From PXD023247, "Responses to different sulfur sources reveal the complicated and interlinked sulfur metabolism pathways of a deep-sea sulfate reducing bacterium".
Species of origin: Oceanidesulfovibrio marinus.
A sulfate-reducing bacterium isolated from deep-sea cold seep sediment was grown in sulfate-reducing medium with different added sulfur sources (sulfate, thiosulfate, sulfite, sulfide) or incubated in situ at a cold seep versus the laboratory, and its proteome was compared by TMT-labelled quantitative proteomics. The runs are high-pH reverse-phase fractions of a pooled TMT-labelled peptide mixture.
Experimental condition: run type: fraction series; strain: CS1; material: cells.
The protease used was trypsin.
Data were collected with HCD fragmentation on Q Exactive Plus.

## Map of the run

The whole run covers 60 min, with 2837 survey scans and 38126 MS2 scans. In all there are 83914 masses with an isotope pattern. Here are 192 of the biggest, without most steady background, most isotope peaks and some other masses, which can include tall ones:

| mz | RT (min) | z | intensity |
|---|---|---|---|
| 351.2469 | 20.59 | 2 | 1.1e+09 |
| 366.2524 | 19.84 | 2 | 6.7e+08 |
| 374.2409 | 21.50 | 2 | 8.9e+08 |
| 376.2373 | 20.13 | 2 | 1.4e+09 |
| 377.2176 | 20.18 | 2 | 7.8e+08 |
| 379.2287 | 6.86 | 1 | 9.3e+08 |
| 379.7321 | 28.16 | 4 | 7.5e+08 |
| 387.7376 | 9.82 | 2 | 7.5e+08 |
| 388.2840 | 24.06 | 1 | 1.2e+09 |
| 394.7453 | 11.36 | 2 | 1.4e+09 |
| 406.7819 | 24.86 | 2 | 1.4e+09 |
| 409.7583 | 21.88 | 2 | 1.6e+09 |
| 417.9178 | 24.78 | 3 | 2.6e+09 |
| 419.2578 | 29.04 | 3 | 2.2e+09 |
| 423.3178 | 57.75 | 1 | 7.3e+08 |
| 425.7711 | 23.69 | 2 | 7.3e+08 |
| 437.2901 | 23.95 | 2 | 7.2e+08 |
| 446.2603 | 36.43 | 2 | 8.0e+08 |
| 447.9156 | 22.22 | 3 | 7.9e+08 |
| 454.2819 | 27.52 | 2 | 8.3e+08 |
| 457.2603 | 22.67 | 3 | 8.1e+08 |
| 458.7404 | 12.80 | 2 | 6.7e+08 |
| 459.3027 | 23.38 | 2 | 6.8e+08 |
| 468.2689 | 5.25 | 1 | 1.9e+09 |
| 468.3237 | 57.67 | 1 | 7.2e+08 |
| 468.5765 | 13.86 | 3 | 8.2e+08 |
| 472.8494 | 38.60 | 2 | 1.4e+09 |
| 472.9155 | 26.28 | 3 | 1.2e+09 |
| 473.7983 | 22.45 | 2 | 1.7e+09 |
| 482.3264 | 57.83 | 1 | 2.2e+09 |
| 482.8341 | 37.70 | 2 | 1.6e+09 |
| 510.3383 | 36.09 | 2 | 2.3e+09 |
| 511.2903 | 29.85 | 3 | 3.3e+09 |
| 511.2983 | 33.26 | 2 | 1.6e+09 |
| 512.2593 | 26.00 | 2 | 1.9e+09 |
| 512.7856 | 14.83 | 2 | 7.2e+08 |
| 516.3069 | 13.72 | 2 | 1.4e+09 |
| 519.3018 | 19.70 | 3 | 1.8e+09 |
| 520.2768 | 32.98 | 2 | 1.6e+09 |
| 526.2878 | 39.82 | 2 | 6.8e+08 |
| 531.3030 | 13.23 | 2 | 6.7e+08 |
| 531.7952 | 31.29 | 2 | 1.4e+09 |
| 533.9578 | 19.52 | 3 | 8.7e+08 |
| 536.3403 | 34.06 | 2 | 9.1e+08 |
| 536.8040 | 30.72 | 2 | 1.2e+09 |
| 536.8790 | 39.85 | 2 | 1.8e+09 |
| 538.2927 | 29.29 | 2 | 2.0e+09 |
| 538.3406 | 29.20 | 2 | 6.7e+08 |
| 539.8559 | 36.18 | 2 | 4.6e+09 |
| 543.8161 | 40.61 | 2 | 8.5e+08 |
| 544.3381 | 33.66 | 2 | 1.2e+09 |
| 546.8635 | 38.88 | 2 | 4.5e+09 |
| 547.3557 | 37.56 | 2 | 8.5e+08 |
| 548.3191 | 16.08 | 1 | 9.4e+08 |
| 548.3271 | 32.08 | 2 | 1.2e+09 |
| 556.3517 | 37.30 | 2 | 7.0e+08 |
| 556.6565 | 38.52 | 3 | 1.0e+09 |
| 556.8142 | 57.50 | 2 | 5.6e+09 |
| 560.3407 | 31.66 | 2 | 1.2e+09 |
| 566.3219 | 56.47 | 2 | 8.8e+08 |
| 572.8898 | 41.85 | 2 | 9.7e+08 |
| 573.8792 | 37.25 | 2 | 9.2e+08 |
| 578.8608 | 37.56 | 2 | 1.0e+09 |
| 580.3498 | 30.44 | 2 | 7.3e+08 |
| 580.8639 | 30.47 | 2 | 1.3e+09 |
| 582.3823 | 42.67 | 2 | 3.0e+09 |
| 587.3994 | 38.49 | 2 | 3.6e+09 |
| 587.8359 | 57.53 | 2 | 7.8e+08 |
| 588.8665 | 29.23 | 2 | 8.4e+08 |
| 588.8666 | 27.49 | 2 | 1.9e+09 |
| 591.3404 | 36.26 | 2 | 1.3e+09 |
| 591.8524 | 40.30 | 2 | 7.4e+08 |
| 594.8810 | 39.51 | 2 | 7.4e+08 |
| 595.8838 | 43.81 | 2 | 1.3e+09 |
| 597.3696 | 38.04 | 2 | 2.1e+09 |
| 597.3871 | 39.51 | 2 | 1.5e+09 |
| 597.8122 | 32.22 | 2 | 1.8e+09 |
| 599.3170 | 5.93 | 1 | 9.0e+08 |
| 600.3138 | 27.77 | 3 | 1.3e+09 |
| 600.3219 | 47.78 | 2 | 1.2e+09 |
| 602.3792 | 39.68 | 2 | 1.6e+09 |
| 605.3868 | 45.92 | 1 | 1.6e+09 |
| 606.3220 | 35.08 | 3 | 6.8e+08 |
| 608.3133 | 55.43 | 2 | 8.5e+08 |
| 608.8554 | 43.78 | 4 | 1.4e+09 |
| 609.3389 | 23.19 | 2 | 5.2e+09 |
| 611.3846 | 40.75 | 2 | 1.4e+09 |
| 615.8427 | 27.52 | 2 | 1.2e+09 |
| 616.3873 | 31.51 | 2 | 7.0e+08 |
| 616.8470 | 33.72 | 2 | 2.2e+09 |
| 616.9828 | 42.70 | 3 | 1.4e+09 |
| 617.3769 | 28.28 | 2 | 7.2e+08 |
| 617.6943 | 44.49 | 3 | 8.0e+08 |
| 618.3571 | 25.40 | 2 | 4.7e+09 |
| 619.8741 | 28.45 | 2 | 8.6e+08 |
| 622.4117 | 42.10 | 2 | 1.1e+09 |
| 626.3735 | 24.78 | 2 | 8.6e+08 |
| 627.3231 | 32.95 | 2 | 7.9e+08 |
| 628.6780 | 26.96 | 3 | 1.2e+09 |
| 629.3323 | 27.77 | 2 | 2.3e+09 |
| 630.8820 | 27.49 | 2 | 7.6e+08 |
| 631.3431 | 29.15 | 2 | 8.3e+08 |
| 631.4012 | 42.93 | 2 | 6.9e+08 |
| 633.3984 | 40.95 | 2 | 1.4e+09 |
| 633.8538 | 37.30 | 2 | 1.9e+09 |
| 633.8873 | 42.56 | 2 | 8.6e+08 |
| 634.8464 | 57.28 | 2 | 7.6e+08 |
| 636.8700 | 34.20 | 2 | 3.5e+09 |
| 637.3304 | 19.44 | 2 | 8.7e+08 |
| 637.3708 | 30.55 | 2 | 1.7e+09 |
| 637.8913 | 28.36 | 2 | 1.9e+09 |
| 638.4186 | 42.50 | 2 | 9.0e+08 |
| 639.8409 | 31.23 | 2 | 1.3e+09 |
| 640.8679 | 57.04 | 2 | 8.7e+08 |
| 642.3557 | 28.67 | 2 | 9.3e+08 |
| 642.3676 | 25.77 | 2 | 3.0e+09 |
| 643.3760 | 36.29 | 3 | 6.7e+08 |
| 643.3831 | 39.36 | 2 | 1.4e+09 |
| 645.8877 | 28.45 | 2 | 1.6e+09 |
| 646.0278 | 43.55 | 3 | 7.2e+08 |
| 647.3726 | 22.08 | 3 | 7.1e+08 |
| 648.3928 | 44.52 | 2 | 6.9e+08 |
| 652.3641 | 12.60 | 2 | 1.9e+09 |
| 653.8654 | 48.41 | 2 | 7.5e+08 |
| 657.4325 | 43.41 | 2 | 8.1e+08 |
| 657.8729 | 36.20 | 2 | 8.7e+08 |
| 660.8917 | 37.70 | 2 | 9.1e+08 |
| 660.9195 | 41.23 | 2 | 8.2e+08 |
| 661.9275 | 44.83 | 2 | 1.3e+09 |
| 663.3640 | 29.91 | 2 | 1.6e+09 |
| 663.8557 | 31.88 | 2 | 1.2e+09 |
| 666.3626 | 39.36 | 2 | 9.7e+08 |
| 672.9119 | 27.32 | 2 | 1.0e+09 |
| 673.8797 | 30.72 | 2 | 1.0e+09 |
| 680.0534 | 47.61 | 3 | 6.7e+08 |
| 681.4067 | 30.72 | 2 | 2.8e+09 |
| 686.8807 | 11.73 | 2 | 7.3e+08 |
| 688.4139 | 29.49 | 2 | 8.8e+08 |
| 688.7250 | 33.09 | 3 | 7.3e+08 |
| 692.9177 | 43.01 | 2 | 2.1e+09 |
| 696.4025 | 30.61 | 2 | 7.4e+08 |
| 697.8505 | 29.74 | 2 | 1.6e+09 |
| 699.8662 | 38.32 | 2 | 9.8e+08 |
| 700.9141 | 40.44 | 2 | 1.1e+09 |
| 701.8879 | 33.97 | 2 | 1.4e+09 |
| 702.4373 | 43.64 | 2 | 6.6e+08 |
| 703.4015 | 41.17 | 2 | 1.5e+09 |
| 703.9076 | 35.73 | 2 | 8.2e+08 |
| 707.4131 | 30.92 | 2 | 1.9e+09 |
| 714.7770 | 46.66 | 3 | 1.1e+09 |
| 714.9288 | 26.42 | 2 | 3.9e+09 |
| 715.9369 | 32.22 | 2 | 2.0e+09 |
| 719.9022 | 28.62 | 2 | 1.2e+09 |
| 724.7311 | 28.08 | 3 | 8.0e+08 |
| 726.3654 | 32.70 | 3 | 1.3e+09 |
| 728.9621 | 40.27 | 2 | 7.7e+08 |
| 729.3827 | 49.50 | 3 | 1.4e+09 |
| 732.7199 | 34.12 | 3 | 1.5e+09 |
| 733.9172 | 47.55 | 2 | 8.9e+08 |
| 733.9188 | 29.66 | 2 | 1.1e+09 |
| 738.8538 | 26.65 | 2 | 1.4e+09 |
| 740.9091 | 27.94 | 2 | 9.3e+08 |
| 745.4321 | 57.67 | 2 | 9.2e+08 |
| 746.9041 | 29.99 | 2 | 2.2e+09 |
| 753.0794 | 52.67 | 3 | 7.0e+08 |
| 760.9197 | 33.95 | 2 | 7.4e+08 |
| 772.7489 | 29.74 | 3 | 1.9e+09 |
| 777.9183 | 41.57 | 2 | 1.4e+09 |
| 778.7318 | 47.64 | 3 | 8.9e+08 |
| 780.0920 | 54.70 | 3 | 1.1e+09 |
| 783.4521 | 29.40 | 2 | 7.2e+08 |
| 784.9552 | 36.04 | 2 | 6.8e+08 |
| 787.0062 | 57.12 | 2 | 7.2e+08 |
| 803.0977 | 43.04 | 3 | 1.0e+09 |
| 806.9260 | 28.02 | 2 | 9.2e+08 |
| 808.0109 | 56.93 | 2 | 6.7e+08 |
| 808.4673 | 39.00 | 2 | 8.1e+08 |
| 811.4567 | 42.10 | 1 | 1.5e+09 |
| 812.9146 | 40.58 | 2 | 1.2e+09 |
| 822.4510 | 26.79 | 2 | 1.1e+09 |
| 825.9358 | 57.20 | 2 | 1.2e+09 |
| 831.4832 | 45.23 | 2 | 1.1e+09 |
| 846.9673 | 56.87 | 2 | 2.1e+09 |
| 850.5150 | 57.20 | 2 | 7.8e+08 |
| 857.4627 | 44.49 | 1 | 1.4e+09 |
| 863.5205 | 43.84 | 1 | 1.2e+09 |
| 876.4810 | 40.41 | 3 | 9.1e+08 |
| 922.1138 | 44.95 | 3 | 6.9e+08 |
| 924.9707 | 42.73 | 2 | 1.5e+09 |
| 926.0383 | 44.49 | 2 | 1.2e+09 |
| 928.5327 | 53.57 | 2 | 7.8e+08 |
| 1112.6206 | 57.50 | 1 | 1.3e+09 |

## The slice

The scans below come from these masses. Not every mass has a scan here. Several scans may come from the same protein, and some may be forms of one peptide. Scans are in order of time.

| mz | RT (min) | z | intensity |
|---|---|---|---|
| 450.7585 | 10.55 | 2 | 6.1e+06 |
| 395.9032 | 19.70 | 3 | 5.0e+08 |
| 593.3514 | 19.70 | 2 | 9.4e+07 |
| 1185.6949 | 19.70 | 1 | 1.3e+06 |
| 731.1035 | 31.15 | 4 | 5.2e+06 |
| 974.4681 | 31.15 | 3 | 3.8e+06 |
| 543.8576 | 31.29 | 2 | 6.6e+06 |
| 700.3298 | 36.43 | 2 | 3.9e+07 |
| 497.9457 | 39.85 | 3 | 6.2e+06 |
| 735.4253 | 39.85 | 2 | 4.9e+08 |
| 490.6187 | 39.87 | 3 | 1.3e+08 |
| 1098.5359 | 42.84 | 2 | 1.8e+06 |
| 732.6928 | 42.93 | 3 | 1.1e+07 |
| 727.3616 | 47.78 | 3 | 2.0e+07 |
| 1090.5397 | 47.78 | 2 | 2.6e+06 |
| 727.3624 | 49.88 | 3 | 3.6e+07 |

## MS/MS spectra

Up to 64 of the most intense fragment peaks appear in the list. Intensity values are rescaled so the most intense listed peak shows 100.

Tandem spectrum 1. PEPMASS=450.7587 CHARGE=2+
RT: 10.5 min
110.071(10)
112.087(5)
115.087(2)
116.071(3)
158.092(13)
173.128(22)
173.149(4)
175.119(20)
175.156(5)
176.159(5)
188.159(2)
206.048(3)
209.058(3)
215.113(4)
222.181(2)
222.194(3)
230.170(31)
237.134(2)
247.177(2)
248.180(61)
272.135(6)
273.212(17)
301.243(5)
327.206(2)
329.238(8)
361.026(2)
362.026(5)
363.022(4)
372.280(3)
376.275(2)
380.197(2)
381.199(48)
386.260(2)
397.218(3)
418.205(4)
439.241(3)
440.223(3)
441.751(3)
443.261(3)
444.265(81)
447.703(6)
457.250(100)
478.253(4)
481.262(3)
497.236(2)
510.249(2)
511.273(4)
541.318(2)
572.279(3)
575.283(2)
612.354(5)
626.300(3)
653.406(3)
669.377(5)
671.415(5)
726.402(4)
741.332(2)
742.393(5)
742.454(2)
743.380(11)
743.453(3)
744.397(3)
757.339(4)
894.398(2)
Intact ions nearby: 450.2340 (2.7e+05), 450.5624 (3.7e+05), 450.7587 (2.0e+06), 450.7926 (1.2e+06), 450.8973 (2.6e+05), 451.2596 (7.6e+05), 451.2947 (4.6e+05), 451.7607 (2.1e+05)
Best hit: [TMT6plex]-VDPAGGR
Confidence: high
Interpreted peaks: 112.087 is R-NH3 immonium, 158.092 is y1-NH3, 175.119 is y1, 215.113 is y2-NH3, 230.170 is tag ion, 272.135 is y3-NH3, 301.243 is a1, 329.238 is b1, 440.223 is y5-NH3, 441.751 is precursor-H2O++, 444.265 is b2, 457.250 is y5, 541.318 is b3, 572.279 is y6, 612.354 is b4, 669.377 is b5, 726.402 is b6

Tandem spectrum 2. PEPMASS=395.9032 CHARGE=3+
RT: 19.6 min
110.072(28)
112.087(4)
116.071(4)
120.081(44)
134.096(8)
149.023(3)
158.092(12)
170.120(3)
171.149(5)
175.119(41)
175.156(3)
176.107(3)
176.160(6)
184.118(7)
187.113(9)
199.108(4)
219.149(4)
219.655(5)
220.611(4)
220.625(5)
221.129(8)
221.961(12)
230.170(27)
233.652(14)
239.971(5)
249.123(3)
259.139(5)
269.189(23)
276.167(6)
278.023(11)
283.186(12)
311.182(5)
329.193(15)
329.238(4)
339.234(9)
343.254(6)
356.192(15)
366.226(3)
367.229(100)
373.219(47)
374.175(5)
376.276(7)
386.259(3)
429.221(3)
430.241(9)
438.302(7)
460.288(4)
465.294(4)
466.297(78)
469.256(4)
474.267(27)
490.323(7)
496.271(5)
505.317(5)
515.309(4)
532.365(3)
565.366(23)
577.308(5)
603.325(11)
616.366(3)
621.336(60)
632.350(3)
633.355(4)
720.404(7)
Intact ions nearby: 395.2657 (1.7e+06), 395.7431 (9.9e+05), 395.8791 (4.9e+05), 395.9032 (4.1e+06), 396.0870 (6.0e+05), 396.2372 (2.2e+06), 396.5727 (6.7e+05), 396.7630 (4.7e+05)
Best hit: [TMT6plex]-HVVFTPTR
Confidence: high
Interpreted peaks: 110.072 is H immonium, 112.087 is R-NH3 immonium, 120.081 is F immonium, 158.092 is y1-NH3, 175.119 is y1, 184.118 is b1++, 187.113 is y3++, 199.108 is int TP, 221.129 is int FT-CO, 230.170 is tag ion, 233.652 is b2++, 249.123 is int FT, 259.139 is y2-NH3, 276.167 is y2, 283.186 is b3++, 339.234 is a1, 356.192 is y3-NH3, 367.229 is b1, 373.219 is y3, 438.302 is a2, 466.297 is b2, 474.267 is y4, 565.366 is b3, 603.325 is y5-H2O, 621.336 is y5, 720.404 is y6

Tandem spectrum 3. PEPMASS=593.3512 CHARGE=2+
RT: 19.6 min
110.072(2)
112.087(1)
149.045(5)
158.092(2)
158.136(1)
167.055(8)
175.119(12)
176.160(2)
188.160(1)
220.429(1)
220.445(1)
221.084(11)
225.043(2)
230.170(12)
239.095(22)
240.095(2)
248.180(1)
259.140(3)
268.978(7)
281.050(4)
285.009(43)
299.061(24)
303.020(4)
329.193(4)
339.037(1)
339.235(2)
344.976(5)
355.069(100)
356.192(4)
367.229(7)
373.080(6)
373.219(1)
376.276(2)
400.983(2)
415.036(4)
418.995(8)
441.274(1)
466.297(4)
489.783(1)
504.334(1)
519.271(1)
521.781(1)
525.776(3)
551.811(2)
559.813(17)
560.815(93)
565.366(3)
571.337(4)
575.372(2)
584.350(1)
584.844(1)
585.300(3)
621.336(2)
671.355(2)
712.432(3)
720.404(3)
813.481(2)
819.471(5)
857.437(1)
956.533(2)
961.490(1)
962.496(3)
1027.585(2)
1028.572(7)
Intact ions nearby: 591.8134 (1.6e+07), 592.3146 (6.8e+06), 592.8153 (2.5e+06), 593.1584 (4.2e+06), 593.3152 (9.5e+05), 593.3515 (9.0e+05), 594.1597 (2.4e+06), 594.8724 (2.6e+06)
The same neutral mass as scan 2, in a different charge state and at about the same time. Shared peaks include scan 2's b1, b2, b3, y1, y3, y5 and y6.
Best hit: [TMT6plex]-HVVFTPTR
Confidence: fairly high
Interpreted peaks: 110.072 is H immonium, 112.087 is R-NH3 immonium, 158.092 is y1-NH3, 175.119 is y1, 230.170 is tag ion, 259.140 is y2-NH3, 339.235 is a1, 356.192 is y3-NH3, 367.229 is b1, 373.219 is y3, 466.297 is b2, 565.366 is b3, 584.350 is precursor-H2O++, 621.336 is y5, 712.432 is b4, 720.404 is y6, 813.481 is b5, 819.471 is y7

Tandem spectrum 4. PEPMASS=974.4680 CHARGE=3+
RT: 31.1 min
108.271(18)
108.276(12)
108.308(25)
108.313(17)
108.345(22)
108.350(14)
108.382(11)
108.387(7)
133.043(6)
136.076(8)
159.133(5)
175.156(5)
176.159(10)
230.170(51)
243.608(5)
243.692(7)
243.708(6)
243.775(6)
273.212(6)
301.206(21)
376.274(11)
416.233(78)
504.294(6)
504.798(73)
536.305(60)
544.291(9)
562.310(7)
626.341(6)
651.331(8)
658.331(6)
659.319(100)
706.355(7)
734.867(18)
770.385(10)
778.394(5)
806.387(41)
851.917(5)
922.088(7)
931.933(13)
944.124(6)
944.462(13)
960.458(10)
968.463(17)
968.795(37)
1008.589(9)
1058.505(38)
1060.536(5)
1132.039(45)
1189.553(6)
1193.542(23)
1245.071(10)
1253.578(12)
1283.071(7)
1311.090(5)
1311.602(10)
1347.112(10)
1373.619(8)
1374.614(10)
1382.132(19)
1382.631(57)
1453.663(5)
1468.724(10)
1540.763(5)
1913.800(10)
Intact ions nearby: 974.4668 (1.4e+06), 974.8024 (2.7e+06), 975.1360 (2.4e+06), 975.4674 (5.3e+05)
Best hit: [TMT6plex]-AN[Deamidated]QDFPGVC[Carbamidomethyl]YAGC[Carbamidomethyl]QDK[TMT6plex]DC[Carbamidomethyl]K[TMT6plex]
Confidence: high
Interpreted peaks: 133.043 is C(cam) immonium, 136.076 is Y immonium, 230.170 is tag ion, 273.212 is a1, 301.206 is b1, 376.274 is y1, 416.233 is b2, 504.798 is y4++, 536.305 is y2, 544.291 is b3, 562.310 is y5++, 626.341 is y6++, 651.331 is y3, 659.319 is b4, 706.355 is y7++, 734.867 is y8++, 770.385 is y9++, 778.394 is a5, 806.387 is b5, 851.917 is y10++, 931.933 is y11++, 960.458 is b7, 968.463 is precursor-H2O+++, 968.795 is precursor-NH3+++, 1008.589 is y4, 1058.505 is y14++, 1132.039 is y15++, 1189.553 is y16++, 1193.542 is b17++, 1245.071 is y17-NH3++, 1253.578 is y17++, 1311.090 is y18++, 1311.602 is y18++ M+1, 1382.631 is b10, 1453.663 is b11, 1468.724 is y8, 1913.800 is b15

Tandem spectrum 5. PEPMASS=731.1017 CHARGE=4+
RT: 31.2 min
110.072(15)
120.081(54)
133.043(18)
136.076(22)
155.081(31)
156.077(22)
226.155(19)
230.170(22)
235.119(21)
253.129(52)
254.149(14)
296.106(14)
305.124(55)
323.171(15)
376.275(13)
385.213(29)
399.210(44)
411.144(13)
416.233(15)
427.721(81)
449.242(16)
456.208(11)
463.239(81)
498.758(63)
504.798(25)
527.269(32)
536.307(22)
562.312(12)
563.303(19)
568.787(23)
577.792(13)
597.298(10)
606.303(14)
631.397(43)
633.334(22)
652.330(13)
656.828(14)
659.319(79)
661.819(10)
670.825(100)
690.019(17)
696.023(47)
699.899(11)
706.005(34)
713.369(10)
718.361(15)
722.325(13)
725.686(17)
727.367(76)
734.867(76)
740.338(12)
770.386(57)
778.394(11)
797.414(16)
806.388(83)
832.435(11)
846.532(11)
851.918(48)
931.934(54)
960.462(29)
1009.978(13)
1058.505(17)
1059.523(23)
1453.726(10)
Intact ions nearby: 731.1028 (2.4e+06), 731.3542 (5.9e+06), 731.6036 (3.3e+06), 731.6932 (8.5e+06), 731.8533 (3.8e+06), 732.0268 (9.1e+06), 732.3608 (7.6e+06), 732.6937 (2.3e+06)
The same neutral mass as scan 4, at another charge and at about the same time. The peaks in common include that scan's y2, y4++, y5++, y8++, y9++, y10++, y11++ and y14++.
Best hit: [TMT6plex]-AN[Deamidated]QDFPGVC[Carbamidomethyl]YAGC[Carbamidomethyl]QDK[TMT6plex]DC[Carbamidomethyl]K[TMT6plex]
Confidence: fairly high
Interpreted peaks: 120.081 is F immonium, 133.043 is C(cam) immonium, 136.076 is Y immonium, 155.081 is int PG, 230.170 is tag ion, 254.149 is int PGV, 376.275 is y1, 399.210 is b2-NH3, 416.233 is b2, 504.798 is y4++, 527.269 is b3-NH3, 536.307 is y2, 562.312 is y5++, 659.319 is b4, 706.005 is y14+++, 734.867 is y8++, 770.386 is y9++, 778.394 is a5, 806.388 is b5, 851.918 is y10++, 931.934 is y11++, 960.462 is b7, 1009.978 is y13++, 1058.505 is y14++, 1059.523 is b8

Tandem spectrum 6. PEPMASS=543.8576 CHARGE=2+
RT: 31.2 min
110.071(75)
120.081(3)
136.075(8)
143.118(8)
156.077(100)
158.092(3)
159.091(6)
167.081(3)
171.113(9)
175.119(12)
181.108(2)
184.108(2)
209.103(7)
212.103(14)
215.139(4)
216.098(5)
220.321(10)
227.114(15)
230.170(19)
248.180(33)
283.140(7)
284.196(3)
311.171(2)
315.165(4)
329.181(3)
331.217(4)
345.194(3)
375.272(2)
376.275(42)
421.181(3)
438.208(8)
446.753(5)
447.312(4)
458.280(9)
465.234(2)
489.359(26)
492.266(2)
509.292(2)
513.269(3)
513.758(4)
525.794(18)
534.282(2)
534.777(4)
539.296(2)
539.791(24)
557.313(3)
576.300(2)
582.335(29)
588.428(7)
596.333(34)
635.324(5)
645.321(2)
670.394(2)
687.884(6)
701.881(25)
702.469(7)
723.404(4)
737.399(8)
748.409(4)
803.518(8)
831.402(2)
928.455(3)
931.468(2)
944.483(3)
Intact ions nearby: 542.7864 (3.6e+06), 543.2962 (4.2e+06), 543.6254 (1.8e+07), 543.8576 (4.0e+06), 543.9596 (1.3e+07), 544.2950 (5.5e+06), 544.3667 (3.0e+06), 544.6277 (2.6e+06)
Best hit: AVITNVLK[TMT6plex]
Confidence: high
Interpreted peaks: 143.118 is a2, 171.113 is b2, 230.170 is tag ion, 284.196 is b3, 376.275 is y1, 489.359 is y2, 588.428 is y3, 702.469 is y4, 803.518 is y5

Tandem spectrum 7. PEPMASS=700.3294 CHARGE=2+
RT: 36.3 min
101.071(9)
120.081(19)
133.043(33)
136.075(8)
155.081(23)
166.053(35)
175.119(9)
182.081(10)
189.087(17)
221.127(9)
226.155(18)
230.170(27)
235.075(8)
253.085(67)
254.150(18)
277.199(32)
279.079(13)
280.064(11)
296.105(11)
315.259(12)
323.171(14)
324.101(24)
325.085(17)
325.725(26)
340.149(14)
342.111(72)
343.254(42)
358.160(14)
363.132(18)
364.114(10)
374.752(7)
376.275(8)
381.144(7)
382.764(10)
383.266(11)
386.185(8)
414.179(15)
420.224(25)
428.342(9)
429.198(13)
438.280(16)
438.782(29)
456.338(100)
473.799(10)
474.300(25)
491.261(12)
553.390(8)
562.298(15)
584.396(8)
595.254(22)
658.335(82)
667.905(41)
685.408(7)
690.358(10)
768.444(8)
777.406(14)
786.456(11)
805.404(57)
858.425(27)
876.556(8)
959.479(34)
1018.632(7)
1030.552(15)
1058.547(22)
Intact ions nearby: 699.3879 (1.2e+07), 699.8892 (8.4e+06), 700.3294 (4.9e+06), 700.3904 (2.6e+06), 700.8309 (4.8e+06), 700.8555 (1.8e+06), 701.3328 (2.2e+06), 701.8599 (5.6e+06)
Best hit: [TMT6plex]-ANQDFPGVC[Carbamidomethyl]Y
Confidence: high
Interpreted peaks: 101.071 is Q immonium, 120.081 is F immonium, 133.043 is C(cam) immonium, 136.075 is Y immonium, 182.081 is y1, 230.170 is tag ion, 254.150 is int PGV, 324.101 is y2-H2O, 342.111 is y2, 414.179 is int PGVC[Carbamidomethyl], 595.254 is y5, 658.335 is b4, 777.406 is a5, 805.404 is b5, 959.479 is b7, 1030.552 is a8, 1058.547 is b8

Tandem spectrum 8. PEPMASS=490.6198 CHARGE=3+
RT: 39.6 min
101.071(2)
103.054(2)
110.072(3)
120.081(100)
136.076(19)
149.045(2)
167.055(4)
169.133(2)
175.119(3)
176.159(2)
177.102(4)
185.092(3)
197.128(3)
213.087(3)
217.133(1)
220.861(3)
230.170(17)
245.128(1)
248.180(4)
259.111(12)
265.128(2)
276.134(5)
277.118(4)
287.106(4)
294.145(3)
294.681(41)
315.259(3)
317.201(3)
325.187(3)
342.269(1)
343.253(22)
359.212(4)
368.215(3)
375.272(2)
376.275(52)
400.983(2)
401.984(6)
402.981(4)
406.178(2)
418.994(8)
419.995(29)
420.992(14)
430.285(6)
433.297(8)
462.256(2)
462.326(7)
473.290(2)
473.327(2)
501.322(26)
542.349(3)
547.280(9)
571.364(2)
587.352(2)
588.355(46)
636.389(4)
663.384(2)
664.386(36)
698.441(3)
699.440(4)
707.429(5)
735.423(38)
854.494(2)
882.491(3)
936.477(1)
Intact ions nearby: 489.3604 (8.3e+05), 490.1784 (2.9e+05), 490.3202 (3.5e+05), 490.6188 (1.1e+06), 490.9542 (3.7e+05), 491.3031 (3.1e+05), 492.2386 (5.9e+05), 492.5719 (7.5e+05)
Best hit: [TMT6plex]-SLAYAFPDK[TMT6plex]
Confidence: high
Interpreted peaks: 120.081 is F immonium, 136.076 is Y immonium, 185.092 is int PD-CO, 213.087 is int PD, 217.133 is int FP-CO, 230.170 is tag ion, 245.128 is int FP, 294.681 is y3++, 317.201 is b1, 359.212 is y4-H2O++, 368.215 is y4++, 376.275 is y1, 430.285 is b2, 473.290 is y2-H2O, 473.327 is a3, 501.322 is b3, 588.355 is y3, 636.389 is a4, 664.386 is b4, 707.429 is a5, 735.423 is b5, 854.494 is a6, 882.491 is b6

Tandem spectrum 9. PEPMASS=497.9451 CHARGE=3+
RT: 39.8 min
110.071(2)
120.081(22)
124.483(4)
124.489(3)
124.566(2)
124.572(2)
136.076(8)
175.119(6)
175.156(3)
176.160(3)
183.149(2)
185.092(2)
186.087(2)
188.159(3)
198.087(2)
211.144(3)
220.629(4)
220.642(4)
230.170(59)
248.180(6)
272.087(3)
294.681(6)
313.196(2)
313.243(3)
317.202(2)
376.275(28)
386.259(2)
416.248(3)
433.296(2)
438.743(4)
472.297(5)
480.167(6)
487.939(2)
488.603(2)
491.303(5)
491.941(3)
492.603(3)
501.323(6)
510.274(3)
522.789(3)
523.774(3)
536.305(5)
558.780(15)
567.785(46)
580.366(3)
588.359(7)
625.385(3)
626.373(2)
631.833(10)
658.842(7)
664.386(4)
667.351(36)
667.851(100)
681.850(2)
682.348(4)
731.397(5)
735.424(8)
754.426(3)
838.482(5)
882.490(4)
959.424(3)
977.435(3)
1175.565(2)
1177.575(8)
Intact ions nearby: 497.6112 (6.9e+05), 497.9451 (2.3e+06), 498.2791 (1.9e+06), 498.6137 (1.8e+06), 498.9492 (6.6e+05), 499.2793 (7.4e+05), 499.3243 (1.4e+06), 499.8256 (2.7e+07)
Best hit: no reliable match

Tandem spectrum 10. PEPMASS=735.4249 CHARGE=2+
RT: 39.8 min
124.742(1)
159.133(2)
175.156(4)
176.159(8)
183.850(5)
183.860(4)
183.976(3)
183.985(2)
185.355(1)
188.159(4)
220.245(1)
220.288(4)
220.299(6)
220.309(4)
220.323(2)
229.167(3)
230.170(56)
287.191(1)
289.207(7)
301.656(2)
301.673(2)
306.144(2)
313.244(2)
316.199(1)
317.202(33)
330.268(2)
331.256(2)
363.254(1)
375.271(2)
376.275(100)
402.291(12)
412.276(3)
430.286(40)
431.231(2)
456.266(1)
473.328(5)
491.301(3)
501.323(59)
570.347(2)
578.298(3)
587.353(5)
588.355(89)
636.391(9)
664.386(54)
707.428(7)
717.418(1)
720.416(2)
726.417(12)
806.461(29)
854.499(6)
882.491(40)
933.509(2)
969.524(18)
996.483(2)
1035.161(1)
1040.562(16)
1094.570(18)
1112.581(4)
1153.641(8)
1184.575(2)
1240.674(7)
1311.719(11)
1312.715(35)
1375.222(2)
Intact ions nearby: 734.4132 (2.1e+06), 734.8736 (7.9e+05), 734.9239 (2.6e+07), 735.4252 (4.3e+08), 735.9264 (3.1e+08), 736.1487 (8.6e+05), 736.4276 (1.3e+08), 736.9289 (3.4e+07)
Same neutral mass as scan 8, at another charge and at about the same time. Recurring here: that scan's b1, b2, b3, b4, b6, y1 and y3.
Best hit: [TMT6plex]-SLAYAFPDK[TMT6plex]
Confidence: high
Interpreted peaks: 230.170 is tag ion, 289.207 is a1, 306.144 is int AYA, 317.202 is b1, 376.275 is y1, 402.291 is a2, 412.276 is b2-H2O, 430.286 is b2, 473.328 is a3, 491.301 is y2, 501.323 is b3, 570.347 is y3-H2O, 588.355 is y3, 636.391 is a4, 664.386 is b4, 717.418 is b5-H2O, 726.417 is precursor-H2O++, 806.461 is y5, 854.499 is a6, 882.491 is b6, 969.524 is y6, 1040.562 is y7, 1094.570 is b8, 1153.641 is y8

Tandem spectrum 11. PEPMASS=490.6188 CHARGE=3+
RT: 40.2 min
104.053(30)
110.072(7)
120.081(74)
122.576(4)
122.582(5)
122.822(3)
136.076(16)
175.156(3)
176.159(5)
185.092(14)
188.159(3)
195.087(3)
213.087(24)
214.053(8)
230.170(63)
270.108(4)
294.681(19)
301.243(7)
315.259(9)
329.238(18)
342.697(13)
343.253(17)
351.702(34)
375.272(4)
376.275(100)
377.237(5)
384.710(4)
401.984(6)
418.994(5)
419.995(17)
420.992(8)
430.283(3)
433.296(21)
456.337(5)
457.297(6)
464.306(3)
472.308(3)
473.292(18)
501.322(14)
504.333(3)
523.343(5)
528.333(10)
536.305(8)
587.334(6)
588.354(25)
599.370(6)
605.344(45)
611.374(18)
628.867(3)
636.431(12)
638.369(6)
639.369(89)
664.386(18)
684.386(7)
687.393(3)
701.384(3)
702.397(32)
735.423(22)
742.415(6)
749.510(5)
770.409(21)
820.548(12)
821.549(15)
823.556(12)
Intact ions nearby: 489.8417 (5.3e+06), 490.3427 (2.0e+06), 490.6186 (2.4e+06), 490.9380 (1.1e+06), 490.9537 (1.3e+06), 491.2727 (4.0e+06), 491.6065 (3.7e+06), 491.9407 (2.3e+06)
The same neutral mass as scan 10, at another charge and at about the same time. The peaks in common include scan 10's b2, b3, b4, y1 and y3.
Best hit: [TMT6plex]-SLAYAFPDK[TMT6plex]
Confidence: fairly high
Interpreted peaks: 120.081 is F immonium, 136.076 is Y immonium, 230.170 is tag ion, 294.681 is y3++, 376.275 is y1, 430.283 is b2, 473.292 is y2-H2O, 501.322 is b3, 588.354 is y3, 664.386 is b4, 735.423 is b5

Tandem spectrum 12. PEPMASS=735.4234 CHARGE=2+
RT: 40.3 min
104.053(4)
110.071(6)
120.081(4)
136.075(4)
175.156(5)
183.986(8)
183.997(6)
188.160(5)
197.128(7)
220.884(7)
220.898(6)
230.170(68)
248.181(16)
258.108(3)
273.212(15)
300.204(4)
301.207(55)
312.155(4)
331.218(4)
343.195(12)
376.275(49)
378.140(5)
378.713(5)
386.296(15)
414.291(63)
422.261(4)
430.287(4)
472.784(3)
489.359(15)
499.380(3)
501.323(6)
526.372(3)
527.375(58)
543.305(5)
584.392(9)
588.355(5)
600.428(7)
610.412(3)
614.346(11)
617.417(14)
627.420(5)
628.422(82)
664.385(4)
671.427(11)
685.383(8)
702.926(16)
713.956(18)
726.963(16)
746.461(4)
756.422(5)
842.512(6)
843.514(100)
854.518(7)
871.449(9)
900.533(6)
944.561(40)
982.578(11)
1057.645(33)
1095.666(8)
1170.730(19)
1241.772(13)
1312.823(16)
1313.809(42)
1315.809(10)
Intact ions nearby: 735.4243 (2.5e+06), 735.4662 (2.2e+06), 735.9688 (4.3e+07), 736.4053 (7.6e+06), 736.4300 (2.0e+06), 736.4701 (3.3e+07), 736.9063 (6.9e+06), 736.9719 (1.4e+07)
The same neutral mass as scan 11, at another charge and at about the same time. Shared peaks include scan 11's b2, b3, b4, y1 and y3.
Best hit: [TMT6plex]-SLAYAFPDK[TMT6plex]
Confidence: fairly high
Interpreted peaks: 120.081 is F immonium, 136.075 is Y immonium, 230.170 is tag ion, 376.275 is y1, 430.287 is b2, 501.323 is b3, 588.355 is y3, 664.385 is b4
Apparently also in the isolation window: [TMT6plex]-AILTPEQLK[TMT6plex], 2+, precursor 735.97. Ions: 414.291 is b2, 489.359 is y2, 527.375 is b3, 617.417 is y3, 628.422 is b4, 746.461 is y4, 843.514 is y5, 854.518 is b6, 944.561 is y6, 982.578 is b7, 1057.645 is y7, 1095.666 is b8, 1170.730 is y8

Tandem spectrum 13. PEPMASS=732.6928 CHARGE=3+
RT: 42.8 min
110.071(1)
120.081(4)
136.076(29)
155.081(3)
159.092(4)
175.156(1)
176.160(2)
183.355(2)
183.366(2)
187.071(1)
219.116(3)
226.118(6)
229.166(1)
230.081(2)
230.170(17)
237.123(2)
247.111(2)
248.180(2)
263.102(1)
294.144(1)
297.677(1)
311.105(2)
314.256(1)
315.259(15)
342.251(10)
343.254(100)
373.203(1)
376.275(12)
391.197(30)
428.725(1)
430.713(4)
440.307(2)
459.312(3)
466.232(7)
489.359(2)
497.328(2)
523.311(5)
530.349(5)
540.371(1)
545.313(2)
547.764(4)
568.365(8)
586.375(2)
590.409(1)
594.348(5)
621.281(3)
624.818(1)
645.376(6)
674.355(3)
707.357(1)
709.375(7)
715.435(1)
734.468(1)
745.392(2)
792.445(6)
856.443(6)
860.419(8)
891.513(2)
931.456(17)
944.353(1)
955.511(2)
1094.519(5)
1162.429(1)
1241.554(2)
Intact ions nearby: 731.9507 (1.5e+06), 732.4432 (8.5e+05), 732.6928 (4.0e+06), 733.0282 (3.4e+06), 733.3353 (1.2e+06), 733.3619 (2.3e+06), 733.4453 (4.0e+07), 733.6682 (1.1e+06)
Best hit: [TMT6plex]-LSDEADAYM[Oxidation]VFDAM[Oxidation]K[TMT6plex]
Confidence: high
Interpreted peaks: 120.081 is F immonium, 136.076 is Y immonium, 187.071 is int AD, 219.116 is int M[Oxidation]V-CO, 230.170 is tag ion, 247.111 is int M[Oxidation]V, 263.102 is int FD, 297.677 is y3++, 311.105 is int YM[Oxidation], 315.259 is a1, 343.254 is b1, 376.275 is y1, 428.725 is y5++, 459.312 is y2-CH4SO, 523.311 is y2, 530.349 is y3-CH4SO, 545.313 is b3, 594.348 is y3, 645.376 is y4-CH4SO, 674.355 is b4, 709.375 is y4, 745.392 is b5, 792.445 is y5-CH4SO, 856.443 is y5, 860.419 is b6, 891.513 is y6-CH4SO, 931.456 is b7, 955.511 is y6, 1094.519 is b8, 1241.554 is b9

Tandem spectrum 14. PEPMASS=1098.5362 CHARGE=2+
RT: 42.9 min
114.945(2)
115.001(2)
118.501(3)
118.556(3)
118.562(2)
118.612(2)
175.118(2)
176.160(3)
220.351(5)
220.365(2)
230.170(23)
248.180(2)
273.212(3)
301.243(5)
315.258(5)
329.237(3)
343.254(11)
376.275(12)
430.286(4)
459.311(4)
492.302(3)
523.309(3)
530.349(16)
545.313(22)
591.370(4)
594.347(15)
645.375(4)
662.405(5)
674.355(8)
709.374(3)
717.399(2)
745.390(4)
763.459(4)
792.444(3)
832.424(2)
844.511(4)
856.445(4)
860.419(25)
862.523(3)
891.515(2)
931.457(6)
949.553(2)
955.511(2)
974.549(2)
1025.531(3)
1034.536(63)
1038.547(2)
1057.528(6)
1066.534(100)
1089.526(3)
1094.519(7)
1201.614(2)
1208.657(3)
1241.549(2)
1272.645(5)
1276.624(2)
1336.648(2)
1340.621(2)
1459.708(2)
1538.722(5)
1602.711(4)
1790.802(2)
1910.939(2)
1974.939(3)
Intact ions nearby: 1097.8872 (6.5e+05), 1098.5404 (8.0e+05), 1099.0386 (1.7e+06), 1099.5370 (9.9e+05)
The same neutral mass as scan 13, in a different charge state and at about the same time. The peaks in common include that scan's b8, b9, y1, y2, y3, y4, y5 and y6.
Best hit: [TMT6plex]-LSDEADAYM[Oxidation]VFDAM[Oxidation]K[TMT6plex]
Confidence: high
Interpreted peaks: 230.170 is tag ion, 315.258 is a1, 343.254 is b1, 376.275 is y1, 430.286 is b2, 459.311 is y2-CH4SO, 523.309 is y2, 530.349 is y3-CH4SO, 545.313 is b3, 594.347 is y3, 645.375 is y4-CH4SO, 674.355 is b4, 709.374 is y4, 717.399 is a5, 745.390 is b5, 792.444 is y5-CH4SO, 832.424 is a6, 856.445 is y5, 860.419 is b6, 891.515 is y6-CH4SO, 931.457 is b7, 955.511 is y6, 1038.547 is y7-CH4SO, 1066.534 is precursor-CH4SO++, 1089.526 is precursor-H2O++, 1094.519 is b8, 1201.614 is y8-CH4SO, 1241.549 is b9, 1272.645 is y9-CH4SO, 1276.624 is b10-CH4SO, 1336.648 is y9, 1340.621 is b10, 1538.722 is b12-CH4SO, 1602.711 is b12

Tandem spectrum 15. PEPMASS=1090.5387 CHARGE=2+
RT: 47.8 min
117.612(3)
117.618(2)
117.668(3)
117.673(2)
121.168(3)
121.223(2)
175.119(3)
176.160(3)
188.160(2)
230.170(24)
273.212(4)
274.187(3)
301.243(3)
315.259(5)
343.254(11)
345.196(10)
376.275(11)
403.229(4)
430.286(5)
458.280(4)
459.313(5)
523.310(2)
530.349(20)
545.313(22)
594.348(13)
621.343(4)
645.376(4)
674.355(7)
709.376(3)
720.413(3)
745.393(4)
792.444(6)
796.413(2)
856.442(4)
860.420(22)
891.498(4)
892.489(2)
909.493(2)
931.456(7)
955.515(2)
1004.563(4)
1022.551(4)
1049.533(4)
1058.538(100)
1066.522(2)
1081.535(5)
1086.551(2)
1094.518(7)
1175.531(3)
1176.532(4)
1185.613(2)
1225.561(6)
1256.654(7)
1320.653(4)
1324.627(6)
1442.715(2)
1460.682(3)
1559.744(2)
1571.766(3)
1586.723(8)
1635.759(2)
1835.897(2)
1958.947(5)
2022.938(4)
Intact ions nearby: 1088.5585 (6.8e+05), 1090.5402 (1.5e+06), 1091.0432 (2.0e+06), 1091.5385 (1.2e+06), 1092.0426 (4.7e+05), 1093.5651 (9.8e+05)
Compared with scan 13, this peptide measures about 15.99 Da lighter. Shared peaks include scan 13's b7, b8, y1, y2, y3, y4, y5 and y6. Moved by the same mass: that scan's b9 to 1225.561.
Best hit: [TMT6plex]-LSDEADAYMVFDAM[Oxidation]K[TMT6plex]
Confidence: high
Interpreted peaks: 230.170 is tag ion, 315.259 is a1, 343.254 is b1, 376.275 is y1, 430.286 is b2, 459.313 is y2-CH4SO, 523.310 is y2, 530.349 is y3-CH4SO, 545.313 is b3, 594.348 is y3, 645.376 is y4-CH4SO, 674.355 is b4, 709.376 is y4, 745.393 is b5, 792.444 is y5-CH4SO, 856.442 is y5, 860.420 is b6, 931.456 is b7, 955.515 is y6, 1022.551 is y7-CH4SO, 1058.538 is precursor-CH4SO++, 1066.522 is a8, 1081.535 is precursor-H2O++, 1086.551 is y7, 1094.518 is b8, 1185.613 is y8-CH4SO, 1225.561 is b9, 1256.654 is y9-CH4SO, 1320.653 is y9, 1324.627 is b10, 1442.715 is y11-CH4SO, 1571.766 is y12-CH4SO, 1586.723 is b12, 1635.759 is y12

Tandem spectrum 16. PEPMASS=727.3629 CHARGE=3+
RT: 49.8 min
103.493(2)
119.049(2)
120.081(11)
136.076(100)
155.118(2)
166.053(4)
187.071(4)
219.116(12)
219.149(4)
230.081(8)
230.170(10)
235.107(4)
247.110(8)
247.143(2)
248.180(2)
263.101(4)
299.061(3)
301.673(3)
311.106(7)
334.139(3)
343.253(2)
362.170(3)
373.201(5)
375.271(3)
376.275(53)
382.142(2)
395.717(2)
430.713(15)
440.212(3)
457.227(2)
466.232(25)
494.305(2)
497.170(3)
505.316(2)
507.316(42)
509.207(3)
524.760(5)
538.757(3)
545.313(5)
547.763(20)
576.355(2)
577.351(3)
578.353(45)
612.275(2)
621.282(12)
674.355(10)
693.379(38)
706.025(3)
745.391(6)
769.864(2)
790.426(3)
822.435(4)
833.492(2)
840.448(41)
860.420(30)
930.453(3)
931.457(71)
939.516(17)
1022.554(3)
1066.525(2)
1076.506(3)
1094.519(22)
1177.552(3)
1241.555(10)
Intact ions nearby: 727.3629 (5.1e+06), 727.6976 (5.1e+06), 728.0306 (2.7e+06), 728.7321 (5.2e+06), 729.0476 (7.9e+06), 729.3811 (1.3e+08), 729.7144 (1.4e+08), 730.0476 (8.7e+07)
The same neutral mass as scan 15, in a different charge state, but 2 min later. A modification may sit on another residue here, which would move the fragments between the two sites. Shared peaks include that scan's b1, b3, b4, b5, b6, b7, b8 and y1.
Best hit: [TMT6plex]-LSDEADAYM[Oxidation]VFDAMK[TMT6plex]
Confidence: high
Interpreted peaks: 120.081 is F immonium, 136.076 is Y immonium, 187.071 is int AD, 219.116 is int M[Oxidation]V-CO, 219.149 is int VF-CO, 230.170 is tag ion, 235.107 is int AY, 247.110 is int M[Oxidation]V, 247.143 is int VF, 263.101 is int FD, 311.106 is int YM[Oxidation], 334.139 is int FDA, 343.253 is b1, 362.170 is int VFD, 376.275 is y1, 382.142 is int AYM[Oxidation], 497.170 is int DAYM[Oxidation], 507.316 is y2, 509.207 is int M[Oxidation]VFD, 545.313 is b3, 578.353 is y3, 674.355 is b4, 693.379 is y4, 706.025 is precursor-CH4SO+++, 745.391 is b5, 822.435 is y5-H2O, 840.448 is y5, 860.420 is b6, 931.457 is b7, 939.516 is y6, 1022.554 is y7-CH4SO, 1066.525 is a8, 1076.506 is b8-H2O, 1094.519 is b8, 1177.552 is b9-CH4SO, 1241.555 is b9

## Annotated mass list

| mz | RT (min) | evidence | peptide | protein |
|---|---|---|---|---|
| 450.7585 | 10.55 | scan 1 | [TMT6plex]-VDPAGGR | DNA-binding protein (A0A6P1ZLI1) |
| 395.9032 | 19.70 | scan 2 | [TMT6plex]-HVVFTPTR | DNA-binding protein (A0A6P1ZLI1) |
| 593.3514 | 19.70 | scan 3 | [TMT6plex]-HVVFTPTR | DNA-binding protein (A0A6P1ZLI1) |
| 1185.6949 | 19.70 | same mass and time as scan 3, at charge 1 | [TMT6plex]-HVVFTPTR | DNA-binding protein (A0A6P1ZLI1) |
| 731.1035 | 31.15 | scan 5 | [TMT6plex]-AN[Deamidated]QDFPGVC[Carbamidomethyl]YAGC[Carbamidomethyl]QDK[TMT6plex]DC[Carbamidomethyl]K[TMT6plex] | DNA-binding protein (A0A6P1ZLI1) |
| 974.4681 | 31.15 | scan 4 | [TMT6plex]-AN[Deamidated]QDFPGVC[Carbamidomethyl]YAGC[Carbamidomethyl]QDK[TMT6plex]DC[Carbamidomethyl]K[TMT6plex] | DNA-binding protein (A0A6P1ZLI1) |
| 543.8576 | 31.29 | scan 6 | AVITNVLK[TMT6plex] | DNA-binding protein (A0A6P1ZLI1) |
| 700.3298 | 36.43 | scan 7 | [TMT6plex]-ANQDFPGVC[Carbamidomethyl]Y | DNA-binding protein (A0A6P1ZLI1) |
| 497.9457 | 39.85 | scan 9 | not assigned | - |
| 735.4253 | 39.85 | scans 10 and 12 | [TMT6plex]-SLAYAFPDK[TMT6plex] | DNA-binding protein (A0A6P1ZLI1) |
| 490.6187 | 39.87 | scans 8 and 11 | [TMT6plex]-SLAYAFPDK[TMT6plex] | DNA-binding protein (A0A6P1ZLI1) |
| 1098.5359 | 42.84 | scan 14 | [TMT6plex]-LSDEADAYM[Oxidation]VFDAM[Oxidation]K[TMT6plex] | DNA-binding protein (A0A6P1ZLI1) |
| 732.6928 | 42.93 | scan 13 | [TMT6plex]-LSDEADAYM[Oxidation]VFDAM[Oxidation]K[TMT6plex] | DNA-binding protein (A0A6P1ZLI1) |
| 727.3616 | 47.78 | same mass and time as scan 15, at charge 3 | [TMT6plex]-LSDEADAYMVFDAM[Oxidation]K[TMT6plex] | DNA-binding protein (A0A6P1ZLI1) |
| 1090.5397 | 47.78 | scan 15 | [TMT6plex]-LSDEADAYMVFDAM[Oxidation]K[TMT6plex] | DNA-binding protein (A0A6P1ZLI1) |
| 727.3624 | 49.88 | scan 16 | [TMT6plex]-LSDEADAYM[Oxidation]VFDAMK[TMT6plex] | DNA-binding protein (A0A6P1ZLI1) |

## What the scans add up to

- Scans 1, 2, 3, 4, 5, 6, 7, 8, 10, 11, 12, 13, 14, 15 and 16: 7 peptides of DNA-binding protein (DQK91_02455, A0A6P1ZLI1). These scans cover residues 2-20, 47-78, 93-99 and 101-108 of its 116 residues.